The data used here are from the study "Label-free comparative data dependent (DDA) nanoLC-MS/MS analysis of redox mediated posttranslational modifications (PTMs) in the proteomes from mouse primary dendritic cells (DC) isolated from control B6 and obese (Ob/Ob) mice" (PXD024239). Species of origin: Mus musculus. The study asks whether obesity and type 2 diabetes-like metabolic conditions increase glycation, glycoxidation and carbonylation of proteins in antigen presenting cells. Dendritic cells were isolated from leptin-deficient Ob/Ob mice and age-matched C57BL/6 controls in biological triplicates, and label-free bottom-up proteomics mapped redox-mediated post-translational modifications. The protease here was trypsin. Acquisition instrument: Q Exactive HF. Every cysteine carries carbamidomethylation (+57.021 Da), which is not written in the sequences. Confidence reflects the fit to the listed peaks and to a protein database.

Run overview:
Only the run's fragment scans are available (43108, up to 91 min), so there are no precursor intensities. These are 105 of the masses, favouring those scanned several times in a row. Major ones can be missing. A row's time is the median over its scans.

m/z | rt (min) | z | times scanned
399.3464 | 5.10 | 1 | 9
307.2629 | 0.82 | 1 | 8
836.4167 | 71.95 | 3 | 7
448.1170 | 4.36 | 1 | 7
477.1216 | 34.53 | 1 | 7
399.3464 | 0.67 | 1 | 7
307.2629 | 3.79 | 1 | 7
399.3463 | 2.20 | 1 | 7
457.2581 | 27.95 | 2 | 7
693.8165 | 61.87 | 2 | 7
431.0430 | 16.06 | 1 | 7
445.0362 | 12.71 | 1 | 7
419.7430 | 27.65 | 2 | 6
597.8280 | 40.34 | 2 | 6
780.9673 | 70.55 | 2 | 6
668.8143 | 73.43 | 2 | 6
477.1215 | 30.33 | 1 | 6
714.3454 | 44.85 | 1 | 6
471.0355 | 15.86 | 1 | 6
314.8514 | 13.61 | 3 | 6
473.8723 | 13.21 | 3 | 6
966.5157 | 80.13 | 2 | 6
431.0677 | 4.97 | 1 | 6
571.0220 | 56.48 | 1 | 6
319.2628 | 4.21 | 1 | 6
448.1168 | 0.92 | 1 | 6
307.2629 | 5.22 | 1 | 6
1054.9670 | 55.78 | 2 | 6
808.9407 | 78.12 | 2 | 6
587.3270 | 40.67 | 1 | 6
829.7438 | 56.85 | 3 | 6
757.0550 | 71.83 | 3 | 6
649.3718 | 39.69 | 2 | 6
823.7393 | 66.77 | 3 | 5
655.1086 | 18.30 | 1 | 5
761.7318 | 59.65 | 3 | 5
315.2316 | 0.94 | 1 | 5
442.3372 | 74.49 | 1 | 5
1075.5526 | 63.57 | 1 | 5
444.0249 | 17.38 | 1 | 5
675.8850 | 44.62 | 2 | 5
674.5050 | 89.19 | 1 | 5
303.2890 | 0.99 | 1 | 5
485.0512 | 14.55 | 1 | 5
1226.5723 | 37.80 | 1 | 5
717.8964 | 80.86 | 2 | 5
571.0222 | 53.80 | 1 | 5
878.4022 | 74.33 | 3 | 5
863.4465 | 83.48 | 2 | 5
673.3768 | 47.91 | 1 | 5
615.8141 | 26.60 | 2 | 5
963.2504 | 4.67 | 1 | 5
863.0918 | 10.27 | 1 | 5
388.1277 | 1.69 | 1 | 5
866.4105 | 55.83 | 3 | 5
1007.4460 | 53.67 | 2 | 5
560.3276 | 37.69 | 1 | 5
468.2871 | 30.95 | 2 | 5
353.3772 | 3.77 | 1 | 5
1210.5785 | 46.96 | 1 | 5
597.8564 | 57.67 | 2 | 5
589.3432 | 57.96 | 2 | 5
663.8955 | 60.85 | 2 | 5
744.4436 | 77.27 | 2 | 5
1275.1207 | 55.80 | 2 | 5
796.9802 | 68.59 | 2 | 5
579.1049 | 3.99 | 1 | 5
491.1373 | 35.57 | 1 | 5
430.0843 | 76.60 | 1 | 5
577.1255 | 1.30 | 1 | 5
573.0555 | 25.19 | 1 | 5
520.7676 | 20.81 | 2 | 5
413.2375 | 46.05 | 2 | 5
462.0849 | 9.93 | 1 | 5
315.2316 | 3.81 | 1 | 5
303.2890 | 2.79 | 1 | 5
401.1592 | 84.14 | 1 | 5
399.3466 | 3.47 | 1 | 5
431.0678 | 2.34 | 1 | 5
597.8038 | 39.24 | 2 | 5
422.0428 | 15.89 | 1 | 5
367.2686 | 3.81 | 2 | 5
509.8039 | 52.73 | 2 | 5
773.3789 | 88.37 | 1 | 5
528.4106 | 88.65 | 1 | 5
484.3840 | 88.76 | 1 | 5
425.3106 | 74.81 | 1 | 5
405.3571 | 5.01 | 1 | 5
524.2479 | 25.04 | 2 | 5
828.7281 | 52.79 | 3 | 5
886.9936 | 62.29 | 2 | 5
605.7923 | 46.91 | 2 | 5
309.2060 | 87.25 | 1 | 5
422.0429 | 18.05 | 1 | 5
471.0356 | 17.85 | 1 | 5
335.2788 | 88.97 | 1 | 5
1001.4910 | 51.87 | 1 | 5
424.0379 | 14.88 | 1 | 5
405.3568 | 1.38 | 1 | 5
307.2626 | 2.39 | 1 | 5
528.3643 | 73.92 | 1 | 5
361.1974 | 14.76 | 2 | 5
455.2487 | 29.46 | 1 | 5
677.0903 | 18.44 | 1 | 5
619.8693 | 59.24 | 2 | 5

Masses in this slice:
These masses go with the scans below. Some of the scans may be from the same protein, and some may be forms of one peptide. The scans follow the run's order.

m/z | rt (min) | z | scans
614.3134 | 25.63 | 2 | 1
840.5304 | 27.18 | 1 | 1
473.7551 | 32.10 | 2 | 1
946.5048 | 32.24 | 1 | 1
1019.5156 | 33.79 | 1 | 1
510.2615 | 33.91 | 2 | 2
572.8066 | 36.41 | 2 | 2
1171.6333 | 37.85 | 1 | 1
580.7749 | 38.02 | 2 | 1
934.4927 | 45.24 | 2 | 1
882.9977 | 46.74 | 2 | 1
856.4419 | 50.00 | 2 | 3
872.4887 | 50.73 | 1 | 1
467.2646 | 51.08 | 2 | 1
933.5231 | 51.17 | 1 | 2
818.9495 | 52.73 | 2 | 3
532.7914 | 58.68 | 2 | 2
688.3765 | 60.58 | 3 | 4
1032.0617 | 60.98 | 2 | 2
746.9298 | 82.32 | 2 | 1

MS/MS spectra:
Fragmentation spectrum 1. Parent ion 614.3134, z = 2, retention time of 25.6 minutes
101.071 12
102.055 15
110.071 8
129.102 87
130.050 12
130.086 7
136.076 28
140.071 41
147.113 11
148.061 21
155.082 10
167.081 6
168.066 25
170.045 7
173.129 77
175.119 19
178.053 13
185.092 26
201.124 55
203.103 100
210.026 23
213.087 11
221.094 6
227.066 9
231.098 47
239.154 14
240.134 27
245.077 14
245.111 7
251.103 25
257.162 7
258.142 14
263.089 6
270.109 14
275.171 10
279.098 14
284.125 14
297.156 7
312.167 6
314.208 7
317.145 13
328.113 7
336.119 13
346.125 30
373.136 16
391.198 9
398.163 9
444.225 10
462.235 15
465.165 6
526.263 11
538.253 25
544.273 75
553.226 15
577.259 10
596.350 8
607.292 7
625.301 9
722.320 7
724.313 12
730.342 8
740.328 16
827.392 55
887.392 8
What each peak is:
ion	m/z
y1 +K	147.113
y2 +Q	275.171
y5 +PGD	544.273
y7 +GE	730.342
y8 +P	827.392
b2 +SI	201.124
b3 +L	314.208
y1-H2O	129.102
y1-NH3	130.086
y2-H2O	257.162
y2-NH3	258.142
y5-H2O	526.263
a2	173.129
int. PGD	270.109
int. PGE	284.125
int. PGEPGD	553.226
Q immonium	101.071
E immonium	102.055
Best match: SILSPGEPGDQK [99%]

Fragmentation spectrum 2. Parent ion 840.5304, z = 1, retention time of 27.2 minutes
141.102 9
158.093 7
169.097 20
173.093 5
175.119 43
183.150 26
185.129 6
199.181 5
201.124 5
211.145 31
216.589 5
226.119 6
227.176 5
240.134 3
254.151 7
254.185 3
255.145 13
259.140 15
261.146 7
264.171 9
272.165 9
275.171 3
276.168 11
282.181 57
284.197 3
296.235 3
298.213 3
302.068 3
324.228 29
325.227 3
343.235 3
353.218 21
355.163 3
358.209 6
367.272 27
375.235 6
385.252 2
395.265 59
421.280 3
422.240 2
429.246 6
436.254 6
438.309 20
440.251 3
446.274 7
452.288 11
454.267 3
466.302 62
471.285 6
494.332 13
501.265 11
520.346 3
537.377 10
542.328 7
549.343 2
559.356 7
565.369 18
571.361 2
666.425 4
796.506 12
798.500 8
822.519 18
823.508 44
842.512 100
What each peak is:
ion	m/z
y1 +R	175.119
y2 +T	276.168
y3 +V	375.235
y4 +A	446.274
y5 +I	559.356
b2 +AP	169.097
b3 +I	282.181
b4 +I	395.265
b5 +A	466.302
b6 +V	565.369
b7 +T	666.425
y4-NH3	429.246
y5-NH3	542.328
a2	141.102
a3	254.185
a4	367.272
a5	438.309
a6	537.377
p-H2O	822.519
p-NH3	823.508
int. PI-CO	183.150
int. IA	185.129
int. II-CO	199.181
int. VT	201.124
int. PI	211.145
int. II	227.176
int. IAV	284.197
int. IIA	298.213
int. PII	324.228
int. PIIAV	494.332
Best match: APIIAVTR [99%]

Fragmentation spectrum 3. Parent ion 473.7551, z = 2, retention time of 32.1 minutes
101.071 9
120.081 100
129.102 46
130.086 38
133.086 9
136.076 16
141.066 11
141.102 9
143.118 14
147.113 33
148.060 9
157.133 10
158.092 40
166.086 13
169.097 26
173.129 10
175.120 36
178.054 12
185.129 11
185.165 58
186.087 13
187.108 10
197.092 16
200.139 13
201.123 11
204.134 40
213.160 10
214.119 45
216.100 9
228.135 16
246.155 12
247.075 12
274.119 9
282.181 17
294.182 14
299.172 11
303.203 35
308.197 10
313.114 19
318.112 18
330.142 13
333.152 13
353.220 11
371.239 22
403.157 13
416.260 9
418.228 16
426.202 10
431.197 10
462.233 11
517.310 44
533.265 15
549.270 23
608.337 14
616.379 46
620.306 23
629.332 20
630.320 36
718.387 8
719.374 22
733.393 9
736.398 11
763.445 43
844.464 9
What each peak is:
ion	m/z
y1 +K	147.113
y2 +G	204.134
y3 +V	303.203
y4 +D	418.228
y5 +M	549.270
y6 +A	620.306
y7 +L	733.393
b2 +VN	214.119
y1-H2O	129.102
y1-NH3	130.086
y2-NH3	187.108
b2-NH3	197.092
int. NLA	299.172
int. AMD	318.112
int. LAMD	431.197
Best match: VNLAMDVGK [99%]

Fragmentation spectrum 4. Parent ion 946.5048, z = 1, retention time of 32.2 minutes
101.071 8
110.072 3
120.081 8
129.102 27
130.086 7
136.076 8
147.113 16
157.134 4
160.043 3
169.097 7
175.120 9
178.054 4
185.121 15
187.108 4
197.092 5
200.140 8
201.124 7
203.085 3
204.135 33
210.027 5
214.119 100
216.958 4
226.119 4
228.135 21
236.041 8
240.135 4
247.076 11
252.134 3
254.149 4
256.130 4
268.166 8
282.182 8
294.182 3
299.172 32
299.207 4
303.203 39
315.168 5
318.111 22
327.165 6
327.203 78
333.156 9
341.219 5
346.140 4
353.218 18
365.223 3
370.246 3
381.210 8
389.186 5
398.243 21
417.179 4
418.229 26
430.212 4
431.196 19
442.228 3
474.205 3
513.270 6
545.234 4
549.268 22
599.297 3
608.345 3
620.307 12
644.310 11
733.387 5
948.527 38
The same neutral mass as scan 3, in a different charge state and at about the same time. Shared peaks include scan 3's b2, y1, y2, y3, y4, y5, y6 and y7.
What each peak is:
ion	m/z
y1 +K	147.113
y2 +G	204.135
y3 +V	303.203
y4 +D	418.229
y5 +M	549.268
y6 +A	620.307
y7 +L	733.387
b2 +VN	214.119
b3 +L	327.203
b4 +A	398.243
b6 +MD	644.310
y1-H2O	129.102
b4-NH3	381.210
a3	299.207
a4	370.246
int. NL-CO	200.140
int. AM	203.085
int. NL	228.135
int. MD	247.076
int. NLA	299.172
int. AMD	318.111
int. AMDV	417.179
int. NLAM	430.212
int. LAMD	431.196
Best match: VNLAMDVGK [99%]

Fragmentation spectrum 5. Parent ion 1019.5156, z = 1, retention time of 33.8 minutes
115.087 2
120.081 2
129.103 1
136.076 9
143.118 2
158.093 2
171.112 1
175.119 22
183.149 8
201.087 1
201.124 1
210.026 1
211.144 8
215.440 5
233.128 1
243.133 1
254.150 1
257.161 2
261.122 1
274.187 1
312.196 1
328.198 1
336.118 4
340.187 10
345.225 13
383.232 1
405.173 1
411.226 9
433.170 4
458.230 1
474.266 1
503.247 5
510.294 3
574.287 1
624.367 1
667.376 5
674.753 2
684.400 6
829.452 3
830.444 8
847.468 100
What each peak is:
ion	m/z
y1 +R	175.119
y2 +V	274.187
y3 +A	345.225
y4 +E	474.266
y6 +PL	684.400
y7 +Y	847.468
b3 +GDY	336.118
b4 +P	433.170
y6-NH3	667.376
y7-H2O	829.452
y7-NH3	830.444
a4	405.173
int. AV-CO	143.118
int. AV	171.112
int. PL-CO	183.149
int. EA	201.087
int. PL	211.144
int. YP-CO	233.128
int. LE	243.133
int. YP	261.122
int. PLE	340.187
int. PLEA	411.226
int. YPLE	503.247
int. PLEAV	510.294
Y immonium	136.076
Best match: GDYPLEAVR [99%]

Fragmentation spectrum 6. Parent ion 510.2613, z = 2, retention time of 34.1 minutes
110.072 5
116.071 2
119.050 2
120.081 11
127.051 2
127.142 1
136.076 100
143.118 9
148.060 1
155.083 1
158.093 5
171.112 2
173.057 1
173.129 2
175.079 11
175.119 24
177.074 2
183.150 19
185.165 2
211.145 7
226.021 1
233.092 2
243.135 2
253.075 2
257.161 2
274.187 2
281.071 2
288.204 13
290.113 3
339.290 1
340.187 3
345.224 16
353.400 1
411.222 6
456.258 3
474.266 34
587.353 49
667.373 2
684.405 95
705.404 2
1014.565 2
Same neutral mass as scan 5, in a different charge state and at about the same time. Recurring here: scan 5's y1, y2, y3, y4 and y6.
What each peak is:
ion	m/z
y1 +R	175.119
y2 +V	274.187
y3 +A	345.224
y4 +E	474.266
y5 +L	587.353
y6 +P	684.405
b2 +GD	173.057
y1-NH3	158.093
y2-NH3	257.161
y4-H2O	456.258
y6-NH3	667.373
int. AV-CO	143.118
int. AV	171.112
int. PL-CO	183.150
int. PL	211.145
int. LE	243.135
int. PLE	340.187
int. PLEA	411.222
Y immonium	136.076
Best match: GDYPLEAVR [99%]

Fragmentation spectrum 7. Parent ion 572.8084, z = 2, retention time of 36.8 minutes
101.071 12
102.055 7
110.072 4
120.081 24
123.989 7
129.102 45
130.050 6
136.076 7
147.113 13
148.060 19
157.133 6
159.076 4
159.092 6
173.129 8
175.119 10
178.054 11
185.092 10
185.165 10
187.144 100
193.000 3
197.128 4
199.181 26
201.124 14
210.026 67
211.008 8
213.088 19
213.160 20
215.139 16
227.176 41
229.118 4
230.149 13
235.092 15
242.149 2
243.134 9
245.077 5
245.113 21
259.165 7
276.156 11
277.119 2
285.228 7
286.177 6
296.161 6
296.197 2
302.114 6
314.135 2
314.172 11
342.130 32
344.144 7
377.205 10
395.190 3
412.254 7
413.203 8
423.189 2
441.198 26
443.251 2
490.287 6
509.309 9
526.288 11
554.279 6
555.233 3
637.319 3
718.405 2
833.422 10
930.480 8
What each peak is:
ion	m/z
y1 +E	148.060
y2 +K	276.156
y3 +T	377.205
y4 +L	490.287
y6 +EV	718.405
y7 +D	833.422
y8 +P	930.480
b2 +TL	215.139
y1-H2O	130.050
y5-H2O++	286.177
b2-H2O	197.128
b6-H2O	637.319
a2	187.144
int. PDE	342.130
int. DEV	344.144
int. PDEV	441.198
int. EVLT	443.251
int. PDEVL	554.279
E immonium	102.055
Best match: TLPDEVLTKE [99%]

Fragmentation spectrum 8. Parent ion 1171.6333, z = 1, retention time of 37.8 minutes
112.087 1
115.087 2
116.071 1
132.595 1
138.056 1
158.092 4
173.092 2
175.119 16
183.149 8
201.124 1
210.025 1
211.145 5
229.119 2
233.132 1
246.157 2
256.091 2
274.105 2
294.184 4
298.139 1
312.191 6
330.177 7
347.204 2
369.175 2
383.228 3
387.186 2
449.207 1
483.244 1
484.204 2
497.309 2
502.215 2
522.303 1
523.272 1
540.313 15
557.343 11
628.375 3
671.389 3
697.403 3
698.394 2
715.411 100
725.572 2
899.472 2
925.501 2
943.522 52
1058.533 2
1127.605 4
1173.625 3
What each peak is:
ion	m/z
y1 +R	175.119
y2 +A	246.157
y3 +T	347.204
y5 +PI	557.343
y6 +A	628.375
y7 +S	715.411
y9 +ID	943.522
b2 +LD	229.119
y5-NH3	540.313
y7-H2O	697.403
a2	201.124
int. TA	173.092
int. PI-CO	183.149
int. PI	211.145
int. DSA-H2O	256.091
int. DSA	274.105
int. PIT-H2O	294.184
int. PIT	312.191
int. APIT	383.228
int. IDSA	387.186
R-NH3 immonium	112.087
Best match: LDIDSAPITAR [99%]

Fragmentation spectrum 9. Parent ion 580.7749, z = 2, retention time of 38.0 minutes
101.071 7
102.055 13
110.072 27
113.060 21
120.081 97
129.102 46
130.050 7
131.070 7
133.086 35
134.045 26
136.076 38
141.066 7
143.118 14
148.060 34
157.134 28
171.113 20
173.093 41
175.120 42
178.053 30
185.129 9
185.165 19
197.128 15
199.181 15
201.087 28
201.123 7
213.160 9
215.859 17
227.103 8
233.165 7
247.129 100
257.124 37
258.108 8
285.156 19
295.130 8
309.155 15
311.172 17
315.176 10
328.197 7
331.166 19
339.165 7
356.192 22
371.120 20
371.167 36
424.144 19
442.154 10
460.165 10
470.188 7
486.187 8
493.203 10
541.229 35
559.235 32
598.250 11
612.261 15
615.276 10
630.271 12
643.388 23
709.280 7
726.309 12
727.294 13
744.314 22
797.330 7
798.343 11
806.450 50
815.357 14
What each peak is:
ion	m/z
y1 +D	134.045
y2 +L	247.129
b2 +AE	201.087
b3 +G	258.108
b5 +SD	460.165
b6 +V	559.235
b7 +A	630.271
b8 +N	744.314
b9 +A	815.357
b5-H2O	442.154
b6-H2O	541.229
b7-H2O	612.261
b8-H2O	726.309
b8-NH3	727.294
a2	173.093
int. ANA	257.124
int. VAN	285.156
int. VANA	356.192
E immonium	102.055
Best match: AEGSDVANAVLD [99%]

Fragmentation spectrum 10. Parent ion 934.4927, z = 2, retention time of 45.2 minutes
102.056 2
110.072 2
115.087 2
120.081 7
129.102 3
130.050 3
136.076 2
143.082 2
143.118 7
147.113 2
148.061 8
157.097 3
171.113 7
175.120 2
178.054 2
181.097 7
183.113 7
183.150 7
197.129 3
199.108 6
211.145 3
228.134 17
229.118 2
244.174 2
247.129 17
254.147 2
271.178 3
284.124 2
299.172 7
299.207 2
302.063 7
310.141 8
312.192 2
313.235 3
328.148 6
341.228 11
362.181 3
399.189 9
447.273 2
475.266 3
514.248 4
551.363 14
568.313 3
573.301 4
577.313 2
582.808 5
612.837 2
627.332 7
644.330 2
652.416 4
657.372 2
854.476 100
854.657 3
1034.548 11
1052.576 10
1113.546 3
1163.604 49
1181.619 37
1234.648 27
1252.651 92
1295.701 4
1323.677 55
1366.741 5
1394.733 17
What each peak is:
ion	m/z
y1 +E	148.061
y2 +V	247.129
b3 +RLA	341.228
b5 +PI	551.363
b6 +T	652.416
b8 +SD	854.476
b10 +PT	1052.576
b11 +E	1181.619
b12 +A	1252.651
b14 +AA	1394.733
y1-H2O	130.050
y2-H2O	229.118
b11-H2O	1163.604
b12-H2O	1234.648
a3	313.235
a14	1366.741
int. AA-CO	115.087
int. VG-CO	129.102
int. AA	143.082
int. AV-CO	143.118
int. VG	157.097
int. AV	171.113
int. PT-H2O	181.097
int. PI-CO	183.150
int. PT	199.108
int. PI	211.145
int. AVG	228.134
int. AAVG	299.172
int. PTE-H2O	310.141
int. PIT	312.192
int. PTE	328.148
int. PTEA	399.189
int. PITSD	514.248
E immonium	102.056
Best match: RLAPITSDPTEAAAVGAVE [99%]

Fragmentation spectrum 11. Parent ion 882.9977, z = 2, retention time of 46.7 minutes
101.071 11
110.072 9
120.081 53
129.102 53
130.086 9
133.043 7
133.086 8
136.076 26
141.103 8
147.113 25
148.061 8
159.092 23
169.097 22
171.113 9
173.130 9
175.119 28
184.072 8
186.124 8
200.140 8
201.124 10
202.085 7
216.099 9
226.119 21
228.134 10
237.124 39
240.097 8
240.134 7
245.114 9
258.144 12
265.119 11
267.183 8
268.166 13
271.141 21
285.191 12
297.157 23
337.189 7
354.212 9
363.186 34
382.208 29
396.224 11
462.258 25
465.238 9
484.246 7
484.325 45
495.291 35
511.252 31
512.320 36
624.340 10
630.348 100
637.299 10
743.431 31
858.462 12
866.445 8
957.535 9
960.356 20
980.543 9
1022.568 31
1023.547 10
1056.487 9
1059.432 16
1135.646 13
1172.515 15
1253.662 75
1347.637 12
What each peak is:
ion	m/z
y1 +K	147.113
y3 +SE	363.186
y4 +V	462.258
y6 +PA	630.348
y7 +L	743.431
y8 +D	858.462
y9 +V	957.535
y13	1253.662
b2 +KG	186.124
b3 +V	285.191
b5 +NL	512.320
b11	1022.568
b12 +L	1135.646
y1-H2O	129.102
y1-NH3	130.086
y2-H2O	258.144
b2-NH3	169.097
b3-H2O	267.183
b3-NH3	268.166
b4-NH3	382.208
b5-NH3	495.291
b9-NH3++	396.224
a5	484.325
int. AV	171.113
int. NL-CO	200.140
int. PGA	226.119
int. NL	228.134
int. GVN	271.141
int. PGAA	297.157
int. PGAAVD	511.252
Best match: KGVNLPGAAVDLPAVSEK [99%]

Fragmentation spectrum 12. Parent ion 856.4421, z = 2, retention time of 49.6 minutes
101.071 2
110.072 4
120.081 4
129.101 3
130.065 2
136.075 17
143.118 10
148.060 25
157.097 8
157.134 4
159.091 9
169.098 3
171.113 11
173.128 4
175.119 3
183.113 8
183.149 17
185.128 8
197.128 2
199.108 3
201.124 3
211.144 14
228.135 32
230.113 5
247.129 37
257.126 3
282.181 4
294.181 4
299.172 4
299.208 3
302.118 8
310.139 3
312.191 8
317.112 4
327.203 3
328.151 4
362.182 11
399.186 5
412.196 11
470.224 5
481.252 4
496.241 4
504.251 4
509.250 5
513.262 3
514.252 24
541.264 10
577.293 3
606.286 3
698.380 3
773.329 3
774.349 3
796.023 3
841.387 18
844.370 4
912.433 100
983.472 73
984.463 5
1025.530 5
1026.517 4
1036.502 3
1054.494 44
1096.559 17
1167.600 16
Relative to scan 10, this peptide measures about 156.10 Da lighter. Recurring here: that scan's y1 and y2. Shifted by that mass: scan 10's b3 to 185.128 (b2 here), b8 to 698.380 (b7 here), b11 to 1025.530 (b10 here), b12 to 1096.559 (b11 here).
What each peak is:
ion	m/z
y1 +E	148.060
y2 +V	247.129
b2 +LA	185.128
b3 +P	282.181
b7	698.380
b10 +PTE	1025.530
b11 +A	1096.559
b12 +A	1167.600
a2	157.134
Best match: LAPITSDPTEAAAVGAVE [85%]

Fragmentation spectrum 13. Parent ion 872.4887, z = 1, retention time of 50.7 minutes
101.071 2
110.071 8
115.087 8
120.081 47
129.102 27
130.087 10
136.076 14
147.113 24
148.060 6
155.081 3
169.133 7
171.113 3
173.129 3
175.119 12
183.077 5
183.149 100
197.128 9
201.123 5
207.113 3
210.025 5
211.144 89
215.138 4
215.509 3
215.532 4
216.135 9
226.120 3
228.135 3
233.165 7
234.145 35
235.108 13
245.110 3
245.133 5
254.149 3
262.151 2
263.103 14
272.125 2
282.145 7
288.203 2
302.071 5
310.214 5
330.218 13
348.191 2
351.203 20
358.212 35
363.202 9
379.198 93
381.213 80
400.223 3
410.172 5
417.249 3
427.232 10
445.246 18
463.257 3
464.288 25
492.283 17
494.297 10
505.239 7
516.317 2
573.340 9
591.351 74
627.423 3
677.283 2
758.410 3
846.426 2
What each peak is:
ion	m/z
y1 +K	147.113
y2 +S	234.145
y3 +F	381.213
y4 +L	494.297
y5 +P	591.351
b2 +[Gln->pyro-Glu]-QA	183.077
b3 +V	282.145
b4 +P	379.198
b5 +L	492.283
y1-H2O	129.102
y2-H2O	216.135
y3-H2O	363.202
y5-H2O	573.340
a2	155.081
a3	254.149
a4	351.203
a5	464.288
int. VP-CO	169.133
int. AV	171.113
int. PL-CO	183.149
int. VP	197.128
int. FS-CO	207.113
int. PL	211.144
int. FS	235.108
int. VPL	310.214
int. LFS	348.191
int. PLF	358.212
int. PLFS	445.246
Q immonium	101.071
F immonium	120.081
Best match: [Gln->pyro-Glu]-QAVPLFSK [99%]

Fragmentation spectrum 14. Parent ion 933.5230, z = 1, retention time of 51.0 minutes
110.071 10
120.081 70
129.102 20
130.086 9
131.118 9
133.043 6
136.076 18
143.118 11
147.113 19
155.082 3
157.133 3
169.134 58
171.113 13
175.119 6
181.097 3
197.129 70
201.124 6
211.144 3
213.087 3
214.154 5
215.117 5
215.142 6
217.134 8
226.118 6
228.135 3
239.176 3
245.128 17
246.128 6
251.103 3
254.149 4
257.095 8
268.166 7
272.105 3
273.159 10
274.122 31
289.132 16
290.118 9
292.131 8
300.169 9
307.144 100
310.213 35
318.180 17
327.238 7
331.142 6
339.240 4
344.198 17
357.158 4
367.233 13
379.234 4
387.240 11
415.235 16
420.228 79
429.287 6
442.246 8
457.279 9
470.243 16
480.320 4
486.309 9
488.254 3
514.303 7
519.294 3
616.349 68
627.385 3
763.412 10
What each peak is:
ion	m/z
y1 +K	147.113
y2 +C	307.144
y3 +L	420.228
y4 +V	519.294
y5 +P	616.349
y6 +F	763.412
b2 +GI	171.113
b3 +F	318.180
b4 +P	415.235
b5 +V	514.303
b6 +L	627.385
y1-H2O	129.102
y2-H2O	289.132
a2	143.118
a4	387.240
a5	486.309
int. PV-CO	169.134
int. PV	197.129
int. FP-CO	217.134
int. FP	245.128
int. LC-CO	246.128
int. LC	274.122
int. PVL	310.213
int. FPV	344.198
int. IFPV	457.279
int. PVLC	470.243
F immonium	120.081
C(cam) immonium	133.043
Best match: GIFPVLCK [99%]

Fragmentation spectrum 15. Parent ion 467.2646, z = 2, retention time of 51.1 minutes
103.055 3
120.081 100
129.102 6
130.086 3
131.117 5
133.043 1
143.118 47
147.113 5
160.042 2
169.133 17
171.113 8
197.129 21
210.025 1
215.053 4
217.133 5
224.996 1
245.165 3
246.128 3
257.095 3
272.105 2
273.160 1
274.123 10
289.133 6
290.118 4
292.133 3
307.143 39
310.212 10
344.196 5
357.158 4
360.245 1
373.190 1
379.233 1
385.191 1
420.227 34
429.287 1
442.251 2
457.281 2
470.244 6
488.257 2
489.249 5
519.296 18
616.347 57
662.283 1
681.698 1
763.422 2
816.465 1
Same neutral mass as scan 14, in a different charge state and at about the same time. Shared peaks include that scan's b2, y1, y2, y3, y4, y5 and y6.
What each peak is:
ion	m/z
y1 +K	147.113
y2 +C	307.143
y3 +L	420.227
y4 +V	519.296
y5 +P	616.347
y6 +F	763.422
b2 +GI	171.113
y1-H2O	129.102
y1-NH3	130.086
y2-H2O	289.133
y2-NH3	290.118
a2	143.118
int. PV-CO	169.133
int. PV	197.129
int. LC-CO	246.128
int. LC	274.123
int. PVL	310.212
int. FPV	344.196
int. VLC	373.190
int. IFPV	457.281
int. PVLC	470.244
F immonium	120.081
C(cam) immonium	133.043
Best match: GIFPVLCK [99%]

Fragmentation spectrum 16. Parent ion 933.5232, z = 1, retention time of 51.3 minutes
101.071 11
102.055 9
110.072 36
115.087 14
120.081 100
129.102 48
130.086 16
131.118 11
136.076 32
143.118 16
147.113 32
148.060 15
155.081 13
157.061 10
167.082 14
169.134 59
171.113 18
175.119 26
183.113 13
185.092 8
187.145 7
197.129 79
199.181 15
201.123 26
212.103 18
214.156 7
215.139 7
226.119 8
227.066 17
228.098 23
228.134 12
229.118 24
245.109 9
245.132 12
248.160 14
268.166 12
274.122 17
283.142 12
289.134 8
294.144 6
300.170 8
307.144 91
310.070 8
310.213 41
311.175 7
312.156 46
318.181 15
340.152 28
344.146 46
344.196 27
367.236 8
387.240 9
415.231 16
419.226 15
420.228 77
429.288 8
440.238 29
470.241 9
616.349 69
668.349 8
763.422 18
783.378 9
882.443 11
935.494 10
The same precursor as scan 14 and at about the same time. The peaks in common include that scan's b2, b3, b4, y1, y2, y3, y5 and y6.
What each peak is:
ion	m/z
y1 +K	147.113
y2 +C	307.144
y3 +L	420.228
y5 +PV	616.349
y6 +F	763.422
b2 +GI	171.113
b3 +F	318.181
b4 +P	415.231
y1-H2O	129.102
y2-H2O	289.134
a2	143.118
a4	387.240
int. PVL	310.213
int. FPV	344.196
int. PVLC	470.241
F immonium	120.081
Best match: GIFPVLCK [99%]

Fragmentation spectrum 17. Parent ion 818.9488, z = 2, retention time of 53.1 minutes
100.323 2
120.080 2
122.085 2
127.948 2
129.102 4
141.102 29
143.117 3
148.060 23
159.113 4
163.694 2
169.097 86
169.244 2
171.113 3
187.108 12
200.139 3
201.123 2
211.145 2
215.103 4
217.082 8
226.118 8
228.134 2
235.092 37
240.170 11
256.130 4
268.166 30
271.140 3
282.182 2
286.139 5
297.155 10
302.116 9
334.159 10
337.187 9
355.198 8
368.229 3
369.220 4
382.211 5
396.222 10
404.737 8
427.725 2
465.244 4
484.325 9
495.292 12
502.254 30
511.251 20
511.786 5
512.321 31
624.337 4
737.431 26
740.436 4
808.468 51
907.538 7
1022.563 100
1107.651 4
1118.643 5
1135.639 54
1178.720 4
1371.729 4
Against scan 11, the neutral mass is about 128.10 Da lighter. Recurring here: scan 11's b5, b11 and b12. Moved by the same mass: that scan's y3 to 235.092 (y2 here), y4 to 334.159 (y3 here), y6 to 502.254 (y5 here).
What each peak is:
ion	m/z
y1 +E	148.060
y2 +S	235.092
y3 +V	334.159
y5 +PA	502.254
b5	512.321
b8 +PGA	737.431
b8++	369.220
b9 +A	808.468
b9++	404.737
b10 +V	907.538
b11 +D	1022.563
b11++	511.786
b12 +L	1135.639
y2-H2O	217.082
b2-NH3	169.097
b3-NH3	268.166
b4-NH3	382.211
b5-NH3	495.292
b9-NH3++	396.222
a5	484.325
a12	1107.651
int. AV-CO	143.117
int. VS-CO	159.113
int. AV	171.113
int. VS	187.108
int. NL-CO	200.139
int. LP	211.145
int. VD	215.103
int. PGA	226.118
int. NL	228.134
int. GVN	271.140
int. LPA	282.182
int. AVD	286.139
int. PGAA	297.155
int. PAVS	355.198
int. PGAAVD	511.251
Best match: KGVNLPGAAVDLPAVSE [99%]

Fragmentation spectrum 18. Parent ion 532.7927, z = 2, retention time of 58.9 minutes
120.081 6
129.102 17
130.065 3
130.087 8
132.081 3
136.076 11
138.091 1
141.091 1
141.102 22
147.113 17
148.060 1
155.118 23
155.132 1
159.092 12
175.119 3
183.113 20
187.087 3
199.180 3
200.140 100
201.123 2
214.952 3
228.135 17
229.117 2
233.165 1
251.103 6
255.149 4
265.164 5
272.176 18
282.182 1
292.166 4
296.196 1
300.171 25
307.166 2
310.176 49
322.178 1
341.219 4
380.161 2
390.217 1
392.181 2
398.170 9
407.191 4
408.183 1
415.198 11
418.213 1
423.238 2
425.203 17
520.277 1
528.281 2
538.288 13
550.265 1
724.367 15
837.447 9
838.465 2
What each peak is:
ion	m/z
y1 +K	147.113
y2 +Y	310.176
y3 +D	425.203
y4 +L	538.288
y5 +W	724.367
y6 +L	837.447
b2 +NI	228.135
b3 +L	341.219
y1-H2O	129.102
y1-NH3	130.087
y2-H2O	292.166
y3-H2O	407.191
y4-H2O	520.277
a2	200.140
int. LD-CO	201.123
int. LD	229.117
int. LW-CO	272.176
int. LW	300.171
int. LDY	392.181
int. WLD	415.198
int. LWLD	528.281
Y immonium	136.076
W immonium	159.092
Best match: NILWLDYK [99%]

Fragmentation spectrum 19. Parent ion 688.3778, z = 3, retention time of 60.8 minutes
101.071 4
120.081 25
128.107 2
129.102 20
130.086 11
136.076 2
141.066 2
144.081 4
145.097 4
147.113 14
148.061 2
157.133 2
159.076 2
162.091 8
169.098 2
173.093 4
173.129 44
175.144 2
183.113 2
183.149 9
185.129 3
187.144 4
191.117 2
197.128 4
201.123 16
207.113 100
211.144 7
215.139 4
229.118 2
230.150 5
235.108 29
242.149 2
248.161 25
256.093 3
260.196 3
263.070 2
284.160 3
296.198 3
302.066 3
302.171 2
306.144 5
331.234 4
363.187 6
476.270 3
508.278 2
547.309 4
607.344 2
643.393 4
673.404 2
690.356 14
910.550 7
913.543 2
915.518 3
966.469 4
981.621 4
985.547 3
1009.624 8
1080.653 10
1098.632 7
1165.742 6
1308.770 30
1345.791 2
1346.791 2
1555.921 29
What each peak is:
ion	m/z
y1 +K	147.113
y2 +T	248.161
y3 +D	363.187
y4 +L	476.270
y5 +A	547.309
y9	913.543
y12 +LYR	1345.791
y12++	673.404
y14 +PI	1555.921
b2 +SF	235.108
b3 +A	306.144
y1-H2O	129.102
y1-NH3	130.086
y2-H2O	230.150
y3-H2O++	173.093
a2	207.113
int. AS-H2O	141.066
int. AL-CO	157.133
int. AS	159.076
int. PI-CO	183.149
int. AL	185.129
int. PV	197.128
int. LD-CO	201.123
int. PI	211.144
int. LD	229.118
int. AVA	242.149
int. PILYR	643.393
F immonium	120.081
Y immonium	136.076
y12 M+1	1346.791
Best match: SFASDPILYRPVAVALDTK [99%]

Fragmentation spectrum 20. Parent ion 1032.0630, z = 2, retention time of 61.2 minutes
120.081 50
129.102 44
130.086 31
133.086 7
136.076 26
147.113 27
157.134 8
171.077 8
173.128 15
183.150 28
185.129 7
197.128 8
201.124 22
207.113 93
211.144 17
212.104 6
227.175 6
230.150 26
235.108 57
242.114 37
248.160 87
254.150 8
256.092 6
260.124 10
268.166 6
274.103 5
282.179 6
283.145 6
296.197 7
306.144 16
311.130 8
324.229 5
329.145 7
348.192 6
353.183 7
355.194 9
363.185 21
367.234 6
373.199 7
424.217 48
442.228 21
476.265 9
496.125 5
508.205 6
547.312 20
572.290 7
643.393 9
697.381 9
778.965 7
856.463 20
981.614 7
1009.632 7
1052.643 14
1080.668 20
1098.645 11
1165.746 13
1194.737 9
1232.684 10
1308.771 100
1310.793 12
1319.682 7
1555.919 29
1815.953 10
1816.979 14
The same neutral mass as scan 19, in a different charge state and at about the same time. Shared peaks include scan 19's b2, b3, y1, y2, y3, y4, y5 and y14.
What each peak is:
ion	m/z
y1 +K	147.113
y2 +T	248.160
y3 +D	363.185
y4 +L	476.265
y5 +A	547.312
y11	1232.684
y14 +PIL	1555.919
b2 +SF	235.108
b3 +A	306.144
b5 +SD	508.205
b17	1815.953
y1-H2O	129.102
y1-NH3	130.086
y2-H2O	230.150
a2	207.113
int. AL-CO	157.134
int. PI-CO	183.150
int. AL	185.129
int. PV	197.128
int. PI	211.144
int. IL	227.175
int. ASD-H2O	256.092
int. PVA	268.166
int. ASD	274.103
int. PIL	324.229
int. PVAV	367.234
int. PILYR	643.393
F immonium	120.081
Y immonium	136.076
Best match: SFASDPILYRPVAVALDTK [99%]

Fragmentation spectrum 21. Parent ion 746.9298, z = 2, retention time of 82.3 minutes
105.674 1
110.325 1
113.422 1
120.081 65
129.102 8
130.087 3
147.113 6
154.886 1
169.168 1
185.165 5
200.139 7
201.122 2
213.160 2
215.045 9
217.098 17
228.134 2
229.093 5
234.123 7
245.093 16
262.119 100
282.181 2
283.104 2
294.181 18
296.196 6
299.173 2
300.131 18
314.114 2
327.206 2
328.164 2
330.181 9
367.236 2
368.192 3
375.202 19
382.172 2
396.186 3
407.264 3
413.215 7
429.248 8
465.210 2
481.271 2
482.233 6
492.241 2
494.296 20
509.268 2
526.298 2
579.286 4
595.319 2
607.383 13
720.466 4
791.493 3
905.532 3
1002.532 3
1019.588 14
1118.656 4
What each peak is:
ion	m/z
y1 +K	147.113
y2 +F	294.181
y3 +I	407.264
y4 +S	494.296
y5 +L	607.383
y6 +L	720.466
y9 +NNA	1019.588
y10 +V	1118.656
b2 +FN	262.119
b3 +L	375.202
y1-H2O	129.102
y1-NH3	130.087
b2-NH3	245.093
a2	234.123
int. LV-CO	185.165
int. NL-CO	200.139
int. LS	201.122
int. LV	213.160
int. NL	228.134
int. NN	229.093
int. NAL	299.173
int. NNA	300.131
int. NNAL	413.215
F immonium	120.081
Best match: FNLVNNALLSIFK [99%]

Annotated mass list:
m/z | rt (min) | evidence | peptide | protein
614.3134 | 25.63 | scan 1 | SILSPGEPGDQK | Ppp1r18
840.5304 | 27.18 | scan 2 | APIIAVTR | Pkm
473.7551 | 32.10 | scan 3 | VNLAMDVGK | Pkm
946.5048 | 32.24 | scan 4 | VNLAMDVGK | Pkm
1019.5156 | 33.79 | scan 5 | GDYPLEAVR | Pkm
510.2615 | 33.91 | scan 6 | GDYPLEAVR | Pkm
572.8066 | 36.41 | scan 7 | TLPDEVLTKE | Api5
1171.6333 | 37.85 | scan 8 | LDIDSAPITAR | Pkm
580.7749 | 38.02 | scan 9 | AEGSDVANAVLD | Pkm
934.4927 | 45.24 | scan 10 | RLAPITSDPTEAAAVGAVE | Pkm
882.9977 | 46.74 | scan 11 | KGVNLPGAAVDLPAVSEK | Pkm
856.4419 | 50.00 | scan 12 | LAPITSDPTEAAAVGAVE | Pkm
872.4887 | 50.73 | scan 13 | [Gln->pyro-Glu]-QAVPLFSK | Api5
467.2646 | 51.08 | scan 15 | GIFPVLCK | Pkm
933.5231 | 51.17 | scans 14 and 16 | GIFPVLCK | Pkm
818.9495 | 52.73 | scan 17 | KGVNLPGAAVDLPAVSE | Pkm
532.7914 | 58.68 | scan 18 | NILWLDYK | Pkm
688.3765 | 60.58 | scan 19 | SFASDPILYRPVAVALDTK | Pkm
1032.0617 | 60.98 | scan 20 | SFASDPILYRPVAVALDTK | Pkm
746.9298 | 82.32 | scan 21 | FNLVNNALLSIFK | Api5

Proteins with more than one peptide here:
- Scans 2, 3, 4, 5, 6, 8, 9, 10, 11, 12, 14, 15, 16, 17, 18, 19 and 20: 12 peptides of Pyruvate kinase PKM (Pkm, P52480). These scans cover residues 33-43, 97-115, 155-162, 207-224, 343-354, 368-376, 400-418, 448-455, 468-475 and 490-498 of its 531 residues.
- Scans 7, 13 and 21: 3 peptides of Apoptosis inhibitor 5 (Api5, O35841). These scans cover residues 114-126, 161-170 and 244-251 of its 504 residues.